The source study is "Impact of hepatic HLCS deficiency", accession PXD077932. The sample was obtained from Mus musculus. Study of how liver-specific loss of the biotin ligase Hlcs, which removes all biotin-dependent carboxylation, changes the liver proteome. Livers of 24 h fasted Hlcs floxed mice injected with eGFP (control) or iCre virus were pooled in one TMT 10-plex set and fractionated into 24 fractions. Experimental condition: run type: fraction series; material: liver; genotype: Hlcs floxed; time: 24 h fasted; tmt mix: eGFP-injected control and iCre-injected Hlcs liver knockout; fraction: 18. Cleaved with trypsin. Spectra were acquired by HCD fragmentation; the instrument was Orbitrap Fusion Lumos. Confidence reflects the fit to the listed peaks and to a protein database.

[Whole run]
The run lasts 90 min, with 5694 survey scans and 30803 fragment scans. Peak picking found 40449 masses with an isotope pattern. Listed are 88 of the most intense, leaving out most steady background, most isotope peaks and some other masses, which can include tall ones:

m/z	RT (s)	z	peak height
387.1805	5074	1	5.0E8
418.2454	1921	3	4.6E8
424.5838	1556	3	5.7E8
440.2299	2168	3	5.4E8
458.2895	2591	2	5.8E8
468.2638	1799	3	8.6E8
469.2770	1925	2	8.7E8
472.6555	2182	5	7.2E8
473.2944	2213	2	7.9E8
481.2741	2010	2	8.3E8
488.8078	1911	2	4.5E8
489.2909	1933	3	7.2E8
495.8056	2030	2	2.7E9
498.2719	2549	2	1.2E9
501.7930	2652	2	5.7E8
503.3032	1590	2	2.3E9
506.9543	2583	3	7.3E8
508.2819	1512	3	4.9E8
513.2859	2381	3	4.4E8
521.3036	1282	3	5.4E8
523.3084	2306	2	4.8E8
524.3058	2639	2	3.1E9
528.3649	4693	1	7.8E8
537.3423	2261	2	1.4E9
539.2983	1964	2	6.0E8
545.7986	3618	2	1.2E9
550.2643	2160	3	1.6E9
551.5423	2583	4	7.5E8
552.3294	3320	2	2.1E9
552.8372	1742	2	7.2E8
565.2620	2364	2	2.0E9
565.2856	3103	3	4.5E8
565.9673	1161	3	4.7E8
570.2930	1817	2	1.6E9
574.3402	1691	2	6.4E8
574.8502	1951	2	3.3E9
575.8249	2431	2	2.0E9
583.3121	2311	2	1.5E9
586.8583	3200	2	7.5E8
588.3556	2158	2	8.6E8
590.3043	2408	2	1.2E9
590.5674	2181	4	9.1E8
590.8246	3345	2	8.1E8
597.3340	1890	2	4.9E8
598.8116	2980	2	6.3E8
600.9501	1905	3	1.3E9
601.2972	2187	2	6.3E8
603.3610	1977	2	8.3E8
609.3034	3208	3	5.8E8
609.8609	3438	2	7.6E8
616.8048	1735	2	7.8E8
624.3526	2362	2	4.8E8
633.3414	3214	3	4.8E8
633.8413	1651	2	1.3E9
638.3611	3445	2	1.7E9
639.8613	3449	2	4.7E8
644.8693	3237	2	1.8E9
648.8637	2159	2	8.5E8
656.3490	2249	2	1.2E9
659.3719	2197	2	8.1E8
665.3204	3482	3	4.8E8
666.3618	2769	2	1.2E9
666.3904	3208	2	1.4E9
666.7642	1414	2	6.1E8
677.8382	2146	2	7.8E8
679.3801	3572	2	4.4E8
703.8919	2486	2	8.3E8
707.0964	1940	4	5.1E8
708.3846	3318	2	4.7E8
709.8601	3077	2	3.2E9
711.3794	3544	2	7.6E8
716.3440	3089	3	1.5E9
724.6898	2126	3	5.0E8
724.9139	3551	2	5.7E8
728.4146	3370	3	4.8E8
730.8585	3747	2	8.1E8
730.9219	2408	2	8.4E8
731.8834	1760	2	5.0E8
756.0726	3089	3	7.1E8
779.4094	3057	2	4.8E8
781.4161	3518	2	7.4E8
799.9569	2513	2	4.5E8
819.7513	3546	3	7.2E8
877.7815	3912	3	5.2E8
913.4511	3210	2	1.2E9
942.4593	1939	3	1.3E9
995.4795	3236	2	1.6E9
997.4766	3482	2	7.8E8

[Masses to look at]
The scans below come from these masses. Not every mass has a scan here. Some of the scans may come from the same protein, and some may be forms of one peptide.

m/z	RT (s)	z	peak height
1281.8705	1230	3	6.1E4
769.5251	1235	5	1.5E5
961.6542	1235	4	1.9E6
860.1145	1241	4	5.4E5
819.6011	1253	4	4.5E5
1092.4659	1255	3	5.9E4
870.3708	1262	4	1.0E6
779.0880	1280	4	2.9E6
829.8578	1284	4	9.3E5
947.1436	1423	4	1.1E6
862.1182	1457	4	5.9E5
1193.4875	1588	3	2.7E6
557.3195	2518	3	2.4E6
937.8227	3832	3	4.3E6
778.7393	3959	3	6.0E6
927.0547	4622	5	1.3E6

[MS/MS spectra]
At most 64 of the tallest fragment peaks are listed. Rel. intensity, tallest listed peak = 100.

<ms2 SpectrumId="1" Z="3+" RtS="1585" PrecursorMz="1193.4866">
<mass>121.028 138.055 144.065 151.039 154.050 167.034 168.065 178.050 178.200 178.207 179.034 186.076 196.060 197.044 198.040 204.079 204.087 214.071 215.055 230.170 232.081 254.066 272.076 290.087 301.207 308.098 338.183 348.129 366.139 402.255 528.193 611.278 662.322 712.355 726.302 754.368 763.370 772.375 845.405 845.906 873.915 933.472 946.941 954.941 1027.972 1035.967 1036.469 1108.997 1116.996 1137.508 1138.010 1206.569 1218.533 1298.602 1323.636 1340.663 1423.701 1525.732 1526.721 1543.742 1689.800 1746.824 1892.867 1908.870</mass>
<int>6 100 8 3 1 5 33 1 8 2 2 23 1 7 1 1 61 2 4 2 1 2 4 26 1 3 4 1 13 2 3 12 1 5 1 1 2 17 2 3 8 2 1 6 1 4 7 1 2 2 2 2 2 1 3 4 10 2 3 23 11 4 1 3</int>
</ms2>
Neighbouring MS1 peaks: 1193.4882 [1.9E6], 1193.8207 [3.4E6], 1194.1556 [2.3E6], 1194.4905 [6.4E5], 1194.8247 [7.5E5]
ID: (tmt)-ATVN(HexNAc4Hex6Fuc1NeuGc1)DSGEYR [90%]
Protein: Low affinity immunoglobulin gamma Fc region receptor II (Fcgr2, P08101) (or a close relative)
Peak assignments: y2 (338.183), y5 (611.278), y6 (726.302), b1 (301.207), b2 (402.255), ox HexNAc fragment (138.055), ox HexNAc fragment (144.065), ox HexNAc-2H2O (168.065), ox HexNAc-H2O (186.076), ox HexNAc (204.087), ox NeuGc-H2O (290.087), ox NeuGc (308.098), ox HexHexNAc (366.139), ox Hex2HexNAc (528.193), Y1^2 (772.375), Y1+Fuc^2 (845.405), Y2^2 (873.915), Y2+Fuc^2 (946.941), Y3^2 (954.941), Y4^2 (1035.967), Y5^2 (1116.996), Y0 (1340.663), Y1 (1543.742), Y1+Fuc (1689.800), Y2 (1746.824), Y2+Fuc (1892.867), Y3 (1908.870), intact tag (230.170), Y1+Fuc^2 iso1 (845.906), Y4^2 iso1 (1036.469)

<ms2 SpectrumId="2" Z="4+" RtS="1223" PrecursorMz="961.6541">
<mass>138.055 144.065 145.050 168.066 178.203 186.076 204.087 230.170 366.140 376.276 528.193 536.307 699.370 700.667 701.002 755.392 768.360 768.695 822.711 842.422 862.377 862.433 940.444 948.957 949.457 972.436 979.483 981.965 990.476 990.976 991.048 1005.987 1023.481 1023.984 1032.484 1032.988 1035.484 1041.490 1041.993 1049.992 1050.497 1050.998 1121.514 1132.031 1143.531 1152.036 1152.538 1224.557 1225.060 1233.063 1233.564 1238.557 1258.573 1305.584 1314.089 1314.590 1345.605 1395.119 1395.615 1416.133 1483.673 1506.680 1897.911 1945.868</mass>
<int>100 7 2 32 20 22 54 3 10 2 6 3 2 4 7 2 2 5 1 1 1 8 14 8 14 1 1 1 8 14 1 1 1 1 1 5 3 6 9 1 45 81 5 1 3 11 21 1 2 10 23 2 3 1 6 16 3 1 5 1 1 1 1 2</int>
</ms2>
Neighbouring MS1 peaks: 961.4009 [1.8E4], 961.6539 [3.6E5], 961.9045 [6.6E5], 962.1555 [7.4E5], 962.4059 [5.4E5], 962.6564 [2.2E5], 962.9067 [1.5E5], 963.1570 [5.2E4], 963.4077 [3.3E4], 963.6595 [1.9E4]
ID: (tmt)-ANHSHSGDYYC(cam)K(tmt), glycosylated (about 1947 Da of glycan, composition uncertain) [90%]
Protein: Low affinity immunoglobulin gamma Fc region receptor II (Fcgr2, P08101) (or a close relative)
Peak assignments: y1 (376.276), y2 (536.307), y3 (699.370), y4 (862.433), y7 (1121.514), y8 (1258.573), y9 (1345.605), b8 (1035.484), ox HexNAc fragment (138.055), ox HexNAc fragment (144.065), ox HexNAc-2H2O (168.066), ox HexNAc-H2O (186.076), ox HexNAc (204.087), ox HexHexNAc (366.140), ox Hex2HexNAc (528.193), Y1^3 (700.667), Y2^3 (768.360), Y0^2 (948.957), Y1^2 (1050.497), Y2^2 (1152.036), Y3^2 (1233.063), Y4^2 (1314.089), Y5^2 (1395.119), intact tag (230.170), Y1^3 iso1 (701.002), Y2^3 iso1 (768.695), Y0^2 iso1 (949.457), Y1^2 iso1 (1050.998), Y2^2 iso1 (1152.538), Y3^2 iso1 (1233.564), Y4^2 iso1 (1314.590)

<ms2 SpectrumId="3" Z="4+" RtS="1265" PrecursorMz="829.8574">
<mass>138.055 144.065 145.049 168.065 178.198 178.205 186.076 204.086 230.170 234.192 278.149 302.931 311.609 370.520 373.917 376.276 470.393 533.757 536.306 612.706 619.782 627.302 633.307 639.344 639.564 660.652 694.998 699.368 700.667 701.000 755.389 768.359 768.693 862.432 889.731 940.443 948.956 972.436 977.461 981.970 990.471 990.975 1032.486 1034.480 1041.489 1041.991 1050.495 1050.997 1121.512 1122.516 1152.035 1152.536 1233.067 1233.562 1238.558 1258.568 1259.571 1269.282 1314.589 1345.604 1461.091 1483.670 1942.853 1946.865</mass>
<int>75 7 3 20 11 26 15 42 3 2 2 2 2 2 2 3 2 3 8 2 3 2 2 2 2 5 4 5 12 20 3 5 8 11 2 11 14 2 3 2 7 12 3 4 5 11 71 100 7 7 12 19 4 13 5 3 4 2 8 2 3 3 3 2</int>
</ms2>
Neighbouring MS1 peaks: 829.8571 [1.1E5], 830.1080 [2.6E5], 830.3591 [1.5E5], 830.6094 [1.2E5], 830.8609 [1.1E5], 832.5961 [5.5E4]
ID: (tmt)-AN(HexNAc3Hex5)HSHSGDYYC(cam)K(tmt) [90%]
Protein: Low affinity immunoglobulin gamma Fc region receptor II (Fcgr2, P08101) (or a close relative)
Peak assignments: y1 (376.276), y2 (536.306), y3 (699.368), y4 (862.432), y5 (977.461), y6 (1034.480), y7 (1121.512), y8 (1258.568), y9 (1345.604), b4 (639.344), ox HexNAc fragment (138.055), ox HexNAc fragment (144.065), ox HexNAc-2H2O (168.065), ox HexNAc-H2O (186.076), ox HexNAc (204.086), Y1^3 (700.667), Y2^3 (768.359), Y0^2 (948.956), Y1^2 (1050.495), Y2^2 (1152.035), Y3^2 (1233.067), intact tag (230.170), Y1^3 iso1 (701.000), Y2^3 iso1 (768.693), Y1^2 iso1 (1050.997), y7 iso1 (1122.516), Y2^2 iso1 (1152.536), y8 iso1 (1259.571)

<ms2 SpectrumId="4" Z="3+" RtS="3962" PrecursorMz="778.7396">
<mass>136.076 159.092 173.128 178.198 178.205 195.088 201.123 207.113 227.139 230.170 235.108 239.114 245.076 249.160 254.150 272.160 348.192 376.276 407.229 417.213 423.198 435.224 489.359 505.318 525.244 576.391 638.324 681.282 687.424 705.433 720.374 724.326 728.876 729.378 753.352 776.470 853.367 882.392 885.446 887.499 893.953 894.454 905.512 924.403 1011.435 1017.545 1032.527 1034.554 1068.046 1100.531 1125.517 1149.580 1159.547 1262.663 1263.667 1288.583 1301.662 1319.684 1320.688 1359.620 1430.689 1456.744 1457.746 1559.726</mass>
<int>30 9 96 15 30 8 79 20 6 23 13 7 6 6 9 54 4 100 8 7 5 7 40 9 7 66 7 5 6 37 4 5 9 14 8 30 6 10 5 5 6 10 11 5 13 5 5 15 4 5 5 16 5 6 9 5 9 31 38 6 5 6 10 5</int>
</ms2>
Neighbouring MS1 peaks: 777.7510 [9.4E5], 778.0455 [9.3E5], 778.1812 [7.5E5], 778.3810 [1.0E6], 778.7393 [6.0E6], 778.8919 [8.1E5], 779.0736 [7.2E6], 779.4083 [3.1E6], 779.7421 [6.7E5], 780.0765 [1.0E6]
ID: SLAYLSAATHGLDEEAESLK(tmt) [99%]
Protein: Coatomer subunit alpha (Copa, Q8CIE6)
Peak assignments: y1 (376.276), y2 (489.359), y3 (576.391), y4 (705.433), y5 (776.470), y6 (905.512), y7 (1034.554), y8 (1149.580), y9 (1262.663), y10 (1319.684), y11 (1456.744), y11^2 (728.876), y15^2 (893.953), b2 (201.123), b3 (272.160), b4 (435.224), y4-H2O (687.424), y6-H2O (887.499), y15-NH3^2 (885.446), b3-H2O (254.150), b4-H2O (417.213), a2 (173.128), a4 (407.229), internal HG (195.088), internal AY-CO (207.113), internal AY (235.108), internal TH (239.114), internal DE (245.076), internal LAY (348.192), internal HGLD (423.198), imm Y (136.076), intact tag (230.170), y11^2 iso1 (729.378), y15^2 iso1 (894.454), y9 iso1 (1263.667), y10 iso1 (1320.688), y11 iso1 (1457.746)

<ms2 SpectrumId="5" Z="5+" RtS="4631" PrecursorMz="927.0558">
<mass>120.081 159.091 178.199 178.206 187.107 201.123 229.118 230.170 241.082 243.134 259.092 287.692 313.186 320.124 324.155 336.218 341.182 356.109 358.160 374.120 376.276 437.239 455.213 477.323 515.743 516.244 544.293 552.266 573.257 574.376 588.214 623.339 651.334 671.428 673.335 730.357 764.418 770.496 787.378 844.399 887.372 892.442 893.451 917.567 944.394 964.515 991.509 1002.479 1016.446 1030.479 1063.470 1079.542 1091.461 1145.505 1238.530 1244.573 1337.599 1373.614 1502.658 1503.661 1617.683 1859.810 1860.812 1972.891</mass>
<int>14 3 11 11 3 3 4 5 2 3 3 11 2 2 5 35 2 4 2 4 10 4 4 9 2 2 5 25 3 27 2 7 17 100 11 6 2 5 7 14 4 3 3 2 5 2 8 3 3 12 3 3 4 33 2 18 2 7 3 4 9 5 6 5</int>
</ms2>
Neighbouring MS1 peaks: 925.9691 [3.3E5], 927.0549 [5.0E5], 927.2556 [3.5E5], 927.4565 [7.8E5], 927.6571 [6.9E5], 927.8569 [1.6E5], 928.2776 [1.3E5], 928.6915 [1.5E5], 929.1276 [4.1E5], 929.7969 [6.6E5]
ID: (tmt)-GQEEGGGWDVEEDLELPPELDVPSGVSGSAEDGFFVPPTK(tmt) isolated at M+1 [90%]
Protein: Coatomer subunit alpha (Copa, Q8CIE6)
Peak assignments: y1 (376.276), y2 (477.323), y3 (574.376), y3^2 (287.692), y4 (671.428), y4^2 (336.218), y5 (770.496), y6 (917.567), b3 (544.293), b4 (673.335), b5 (730.357), b6 (787.378), b7 (844.399), b8 (1030.479), b9 (1145.505), b10 (1244.573), b11 (1373.614), b12 (1502.658), b13 (1617.683), b15 (1859.810), b16 (1972.891), a8 (1002.479), internal VS (187.107), internal VE-CO (201.123), internal VE (229.118), internal EE-H2O (241.082), internal LE (243.134), internal EE (259.092), internal DGF (320.124), internal PPE (324.155), internal VPSG (341.182), internal EED-H2O (356.109), internal VEE (358.160), internal EED (374.120), internal ELPP (437.239), internal PELD (455.213), internal PPELD (552.266), internal PPELDV (651.334), imm F (120.081), imm W (159.091), intact tag (230.170), b12 iso1 (1503.661), b15 iso1 (1860.812)

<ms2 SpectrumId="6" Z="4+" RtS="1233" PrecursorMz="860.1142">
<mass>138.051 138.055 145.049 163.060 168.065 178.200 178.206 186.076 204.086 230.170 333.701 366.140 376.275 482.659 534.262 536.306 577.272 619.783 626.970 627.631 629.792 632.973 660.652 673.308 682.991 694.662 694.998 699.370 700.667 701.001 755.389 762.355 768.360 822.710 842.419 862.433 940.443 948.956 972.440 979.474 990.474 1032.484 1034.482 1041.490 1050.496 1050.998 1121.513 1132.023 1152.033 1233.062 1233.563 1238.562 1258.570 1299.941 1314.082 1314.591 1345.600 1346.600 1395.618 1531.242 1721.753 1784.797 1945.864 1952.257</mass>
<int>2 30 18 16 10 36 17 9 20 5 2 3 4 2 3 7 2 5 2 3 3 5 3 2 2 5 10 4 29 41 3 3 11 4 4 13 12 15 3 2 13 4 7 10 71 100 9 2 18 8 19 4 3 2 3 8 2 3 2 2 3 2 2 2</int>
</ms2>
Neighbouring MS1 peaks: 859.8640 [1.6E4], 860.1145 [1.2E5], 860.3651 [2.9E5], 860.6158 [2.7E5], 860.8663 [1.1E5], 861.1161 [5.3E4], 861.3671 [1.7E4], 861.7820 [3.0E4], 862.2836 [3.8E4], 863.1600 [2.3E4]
ID: (tmt)-AN(HexNAc2Hex7)HSHSGDYYC(cam)K(tmt) [90%]
Protein: Low affinity immunoglobulin gamma Fc region receptor II (Fcgr2, P08101) (or a close relative)
Peak assignments: y1 (376.275), y2 (536.306), y3 (699.370), y4 (862.433), y6 (1034.482), y7 (1121.513), y8 (1258.570), y8^2 (629.792), y9 (1345.600), y9^2 (673.308), ox HexNAc fragment (138.055), ox HexNAc-2H2O (168.065), ox HexNAc-H2O (186.076), ox HexNAc (204.086), ox HexHexNAc (366.140), Y0^3 (632.973), Y1^3 (700.667), Y2^3 (768.360), Y0^2 (948.956), Y1^2 (1050.496), Y2^2 (1152.033), Y3^2 (1233.062), Y4^2 (1314.082), intact tag (230.170), Y1^3 iso1 (701.001), Y1^2 iso1 (1050.998), Y3^2 iso1 (1233.563), Y4^2 iso1 (1314.591), y9 iso1 (1346.600)

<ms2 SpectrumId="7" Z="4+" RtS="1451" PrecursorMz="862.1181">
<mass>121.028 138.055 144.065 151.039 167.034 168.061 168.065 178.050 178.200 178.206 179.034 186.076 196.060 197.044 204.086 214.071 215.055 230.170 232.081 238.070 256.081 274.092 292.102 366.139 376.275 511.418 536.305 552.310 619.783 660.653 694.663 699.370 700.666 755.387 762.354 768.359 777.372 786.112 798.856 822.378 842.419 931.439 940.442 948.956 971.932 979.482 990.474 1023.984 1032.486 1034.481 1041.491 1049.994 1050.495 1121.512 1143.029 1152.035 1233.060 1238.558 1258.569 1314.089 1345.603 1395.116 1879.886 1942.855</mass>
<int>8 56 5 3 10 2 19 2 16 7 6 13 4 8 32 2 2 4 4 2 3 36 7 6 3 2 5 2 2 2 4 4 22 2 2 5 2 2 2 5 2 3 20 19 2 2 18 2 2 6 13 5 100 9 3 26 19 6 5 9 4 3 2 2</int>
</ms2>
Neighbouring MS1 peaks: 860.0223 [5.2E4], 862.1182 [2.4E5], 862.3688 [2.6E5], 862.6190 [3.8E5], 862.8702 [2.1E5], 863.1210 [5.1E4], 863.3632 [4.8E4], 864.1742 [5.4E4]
ID: (tmt)-AN(HexNAc3Hex4NeuAc1)HSHSGDYYC(cam)K(tmt) [90%]
Protein: Low affinity immunoglobulin gamma Fc region receptor II (Fcgr2, P08101) (or a close relative)
Peak assignments: y1 (376.275), y2 (536.305), y3 (699.370), y6 (1034.481), y7 (1121.512), y8 (1258.569), y9 (1345.603), y11^2 (798.856), b3 (552.310), ox HexNAc fragment (138.055), ox HexNAc fragment (144.065), ox HexNAc-2H2O (168.065), ox HexNAc-H2O (186.076), ox HexNAc (204.086), ox NeuAc-H2O (274.092), ox NeuAc (292.102), ox HexHexNAc (366.139), Y1^3 (700.666), Y2^3 (768.359), Y3^3 (822.378), Y0^2 (948.956), Y1^2 (1050.495), Y2^2 (1152.035), Y3^2 (1233.060), Y4^2 (1314.089), Y5^2 (1395.116), intact tag (230.170)

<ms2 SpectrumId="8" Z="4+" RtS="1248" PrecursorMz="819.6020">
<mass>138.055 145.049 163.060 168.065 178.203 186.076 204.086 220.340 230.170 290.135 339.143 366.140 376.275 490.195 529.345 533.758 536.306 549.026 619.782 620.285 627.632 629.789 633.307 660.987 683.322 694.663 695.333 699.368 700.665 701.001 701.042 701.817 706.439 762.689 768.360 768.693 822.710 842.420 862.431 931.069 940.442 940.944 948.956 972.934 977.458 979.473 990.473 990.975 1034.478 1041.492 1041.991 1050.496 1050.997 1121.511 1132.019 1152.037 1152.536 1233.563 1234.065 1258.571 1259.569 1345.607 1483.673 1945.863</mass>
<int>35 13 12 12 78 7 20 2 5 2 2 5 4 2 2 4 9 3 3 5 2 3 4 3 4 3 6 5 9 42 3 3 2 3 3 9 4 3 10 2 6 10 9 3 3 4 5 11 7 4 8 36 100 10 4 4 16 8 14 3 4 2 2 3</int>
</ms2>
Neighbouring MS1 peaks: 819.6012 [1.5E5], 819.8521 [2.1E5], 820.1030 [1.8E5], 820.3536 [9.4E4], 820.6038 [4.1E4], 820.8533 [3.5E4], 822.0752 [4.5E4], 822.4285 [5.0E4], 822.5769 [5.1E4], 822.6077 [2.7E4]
ID: (tmt)-ANHSHSGDYYC(cam)K(tmt), glycosylated (about 1378 Da of glycan, composition uncertain) [90%]
Protein: Low affinity immunoglobulin gamma Fc region receptor II (Fcgr2, P08101) (or a close relative)
Peak assignments: y1 (376.275), y2 (536.306), y3 (699.368), y4 (862.431), y5 (977.458), y6 (1034.478), y7 (1121.511), y8 (1258.571), y8^2 (629.789), y9 (1345.607), ox HexNAc fragment (138.055), ox HexNAc-2H2O (168.065), ox HexNAc-H2O (186.076), ox HexNAc (204.086), ox HexHexNAc (366.140), Y1^3 (700.665), Y2^3 (768.360), Y0^2 (948.956), Y1^2 (1050.496), Y2^2 (1152.037), internal NHS (339.143), intact tag (230.170), y8 iso1 (1259.569)

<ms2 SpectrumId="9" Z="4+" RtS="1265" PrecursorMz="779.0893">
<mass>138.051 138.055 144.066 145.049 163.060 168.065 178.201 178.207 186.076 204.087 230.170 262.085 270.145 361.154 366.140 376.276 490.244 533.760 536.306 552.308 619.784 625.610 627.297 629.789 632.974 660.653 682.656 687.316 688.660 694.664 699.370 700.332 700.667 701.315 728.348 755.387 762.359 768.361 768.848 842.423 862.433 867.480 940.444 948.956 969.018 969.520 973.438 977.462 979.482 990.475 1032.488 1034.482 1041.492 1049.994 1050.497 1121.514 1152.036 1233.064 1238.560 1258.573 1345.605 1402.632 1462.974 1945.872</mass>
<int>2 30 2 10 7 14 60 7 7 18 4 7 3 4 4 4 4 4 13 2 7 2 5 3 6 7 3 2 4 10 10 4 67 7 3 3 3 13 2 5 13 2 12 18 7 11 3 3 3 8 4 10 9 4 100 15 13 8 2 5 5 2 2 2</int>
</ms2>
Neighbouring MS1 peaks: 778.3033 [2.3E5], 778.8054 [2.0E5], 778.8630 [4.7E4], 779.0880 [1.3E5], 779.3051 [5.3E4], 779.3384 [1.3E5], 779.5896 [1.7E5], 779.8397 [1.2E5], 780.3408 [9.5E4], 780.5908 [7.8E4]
ID: (tmt)-AN(HexNAc2Hex5)HSHSGDYYC(cam)K(tmt) [90%]
Protein: Low affinity immunoglobulin gamma Fc region receptor II (Fcgr2, P08101) (or a close relative)
Peak assignments: y1 (376.276), y2 (536.306), y3 (699.370), y4 (862.433), y5 (977.462), y6 (1034.482), y7 (1121.514), y8 (1258.573), y8^2 (629.789), y9 (1345.605), b3 (552.308), ox HexNAc fragment (138.055), ox HexNAc fragment (144.066), ox HexNAc-2H2O (168.065), ox HexNAc-H2O (186.076), ox HexNAc (204.087), ox HexHexNAc (366.140), Y0^3 (632.974), Y1^3 (700.667), Y2^3 (768.361), Y0^2 (948.956), Y1^2 (1050.497), Y2^2 (1152.036), Y3^2 (1233.064), intact tag (230.170)

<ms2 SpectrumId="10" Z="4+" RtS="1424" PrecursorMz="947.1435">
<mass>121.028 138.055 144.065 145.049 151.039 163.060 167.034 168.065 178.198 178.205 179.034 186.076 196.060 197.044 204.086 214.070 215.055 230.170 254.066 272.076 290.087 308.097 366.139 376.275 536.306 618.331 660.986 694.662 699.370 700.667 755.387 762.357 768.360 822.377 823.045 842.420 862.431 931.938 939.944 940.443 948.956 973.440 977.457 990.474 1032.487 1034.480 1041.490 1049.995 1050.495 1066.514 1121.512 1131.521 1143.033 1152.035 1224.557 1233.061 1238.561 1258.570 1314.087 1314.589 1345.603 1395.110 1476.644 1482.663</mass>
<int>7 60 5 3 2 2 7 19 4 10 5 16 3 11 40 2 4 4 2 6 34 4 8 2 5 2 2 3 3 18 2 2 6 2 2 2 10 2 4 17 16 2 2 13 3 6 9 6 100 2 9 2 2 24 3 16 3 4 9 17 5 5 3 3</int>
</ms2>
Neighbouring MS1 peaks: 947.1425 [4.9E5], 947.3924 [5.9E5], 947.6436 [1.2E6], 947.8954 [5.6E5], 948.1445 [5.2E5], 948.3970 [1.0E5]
ID: (tmt)-AN(HexNAc3Hex6NeuGc1)HSHSGDYYC(cam)K(tmt) [90%]
Protein: Low affinity immunoglobulin gamma Fc region receptor II (Fcgr2, P08101) (or a close relative)
Peak assignments: y1 (376.275), y2 (536.306), y3 (699.370), y4 (862.431), y5 (977.457), y6 (1034.480), y7 (1121.512), y8 (1258.570), y9 (1345.603), y10 (1482.663), ox HexNAc fragment (138.055), ox HexNAc fragment (144.065), ox HexNAc-2H2O (168.065), ox HexNAc-H2O (186.076), ox HexNAc (204.086), ox NeuGc-H2O (290.087), ox NeuGc (308.097), ox HexHexNAc (366.139), Y1^3 (700.667), Y2^3 (768.360), Y3^3 (822.377), Y0^2 (948.956), Y1^2 (1050.495), Y2^2 (1152.035), Y3^2 (1233.061), Y4^2 (1314.087), Y5^2 (1395.110), intact tag (230.170), Y4^2 iso1 (1314.589)

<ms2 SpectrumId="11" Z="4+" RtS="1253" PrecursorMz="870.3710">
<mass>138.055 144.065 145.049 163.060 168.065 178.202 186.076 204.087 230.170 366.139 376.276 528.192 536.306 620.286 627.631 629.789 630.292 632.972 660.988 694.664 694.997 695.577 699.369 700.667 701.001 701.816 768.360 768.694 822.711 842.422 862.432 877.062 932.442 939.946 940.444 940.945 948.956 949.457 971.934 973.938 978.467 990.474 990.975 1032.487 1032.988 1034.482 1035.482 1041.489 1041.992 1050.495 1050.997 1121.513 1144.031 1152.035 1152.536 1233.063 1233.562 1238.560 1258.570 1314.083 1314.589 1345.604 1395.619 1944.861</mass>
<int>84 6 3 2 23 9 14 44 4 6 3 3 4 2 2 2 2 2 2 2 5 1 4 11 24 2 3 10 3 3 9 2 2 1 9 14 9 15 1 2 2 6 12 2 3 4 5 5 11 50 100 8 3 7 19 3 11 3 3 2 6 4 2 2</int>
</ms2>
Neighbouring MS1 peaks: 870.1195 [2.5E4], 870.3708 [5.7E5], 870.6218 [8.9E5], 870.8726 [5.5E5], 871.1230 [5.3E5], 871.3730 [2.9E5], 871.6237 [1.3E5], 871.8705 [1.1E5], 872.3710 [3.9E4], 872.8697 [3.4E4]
ID: (tmt)-ANHSHSGDYYC(cam)K(tmt), glycosylated (about 1582 Da of glycan, composition uncertain) [90%]
Protein: Low affinity immunoglobulin gamma Fc region receptor II (Fcgr2, P08101) (or a close relative)
Peak assignments: y1 (376.276), y2 (536.306), y3 (699.369), y4 (862.432), y6 (1034.482), y7 (1121.513), y8 (1258.570), y8^2 (629.789), y9 (1345.604), b8 (1035.482), ox HexNAc fragment (138.055), ox HexNAc fragment (144.065), ox HexNAc-2H2O (168.065), ox HexNAc-H2O (186.076), ox HexNAc (204.087), ox HexHexNAc (366.139), ox Hex2HexNAc (528.192), Y0^3 (632.972), Y1^3 (700.667), Y2^3 (768.360), Y0^2 (948.956), Y1^2 (1050.495), Y2^2 (1152.035), Y3^2 (1233.063), Y4^2 (1314.083), intact tag (230.170), y8^2 iso1 (630.292), Y1^3 iso1 (701.001), Y0^2 iso1 (949.457), Y1^2 iso1 (1050.997), Y2^2 iso1 (1152.536)

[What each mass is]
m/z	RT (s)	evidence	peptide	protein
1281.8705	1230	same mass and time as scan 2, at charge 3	(tmt)-ANHSHSGDYYC(cam)K(tmt), glycosylated (about 1947 Da of glycan, composition uncertain)	Fcgr2 (or a close relative)
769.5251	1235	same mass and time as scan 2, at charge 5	(tmt)-ANHSHSGDYYC(cam)K(tmt) with an N-glycan of about 1947 Da, composition not settled	Fcgr2 (or a close relative)
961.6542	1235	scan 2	(tmt)-ANHSHSGDYYC(cam)K(tmt), glycosylated (about 1947 Da of glycan, composition uncertain)	Fcgr2 (or a close relative)
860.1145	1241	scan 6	(tmt)-AN(HexNAc2Hex7)HSHSGDYYC(cam)K(tmt)	Fcgr2 (or a close relative)
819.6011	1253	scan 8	(tmt)-ANHSHSGDYYC(cam)K(tmt), glycosylated (about 1378 Da of glycan, composition uncertain)	Fcgr2 (or a close relative)
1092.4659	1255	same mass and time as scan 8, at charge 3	(tmt)-ANHSHSGDYYC(cam)K(tmt) with an N-glycan of about 1378 Da, composition not settled	Fcgr2 (or a close relative)
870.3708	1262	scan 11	(tmt)-ANHSHSGDYYC(cam)K(tmt) plus an N-glycan near 1582 Da; its composition is open	Fcgr2 (or a close relative)
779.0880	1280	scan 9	(tmt)-AN(HexNAc2Hex5)HSHSGDYYC(cam)K(tmt)	Fcgr2 (or a close relative)
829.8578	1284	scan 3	(tmt)-AN(HexNAc3Hex5)HSHSGDYYC(cam)K(tmt)	Fcgr2 (or a close relative)
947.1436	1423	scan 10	(tmt)-AN(HexNAc3Hex6NeuGc1)HSHSGDYYC(cam)K(tmt)	Fcgr2 (or a close relative)
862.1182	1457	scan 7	(tmt)-AN(HexNAc3Hex4NeuAc1)HSHSGDYYC(cam)K(tmt)	Fcgr2 (or a close relative)
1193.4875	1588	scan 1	(tmt)-ATVN(HexNAc4Hex6Fuc1NeuGc1)DSGEYR	Fcgr2 (or a close relative)
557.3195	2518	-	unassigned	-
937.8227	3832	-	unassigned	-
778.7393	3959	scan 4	SLAYLSAATHGLDEEAESLK(tmt)	Copa
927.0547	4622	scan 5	(tmt)-GQEEGGGWDVEEDLELPPELDVPSGVSGSAEDGFFVPPTK(tmt) isolated at M+1	Copa

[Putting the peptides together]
- Scans 1, 2, 3, 6, 7, 8, 9, 10 and 11: 2 peptides of Low affinity immunoglobulin gamma Fc region receptor II (Fcgr2, P08101). These scans cover residues 89-98 and 172-183 of its 330 residues. Each could also come from a close relative.
- Scans 4 and 5: 2 peptides of Coatomer subunit alpha (Copa, Q8CIE6). These scans cover residues 756-775 and 873-912 of its 1224 residues.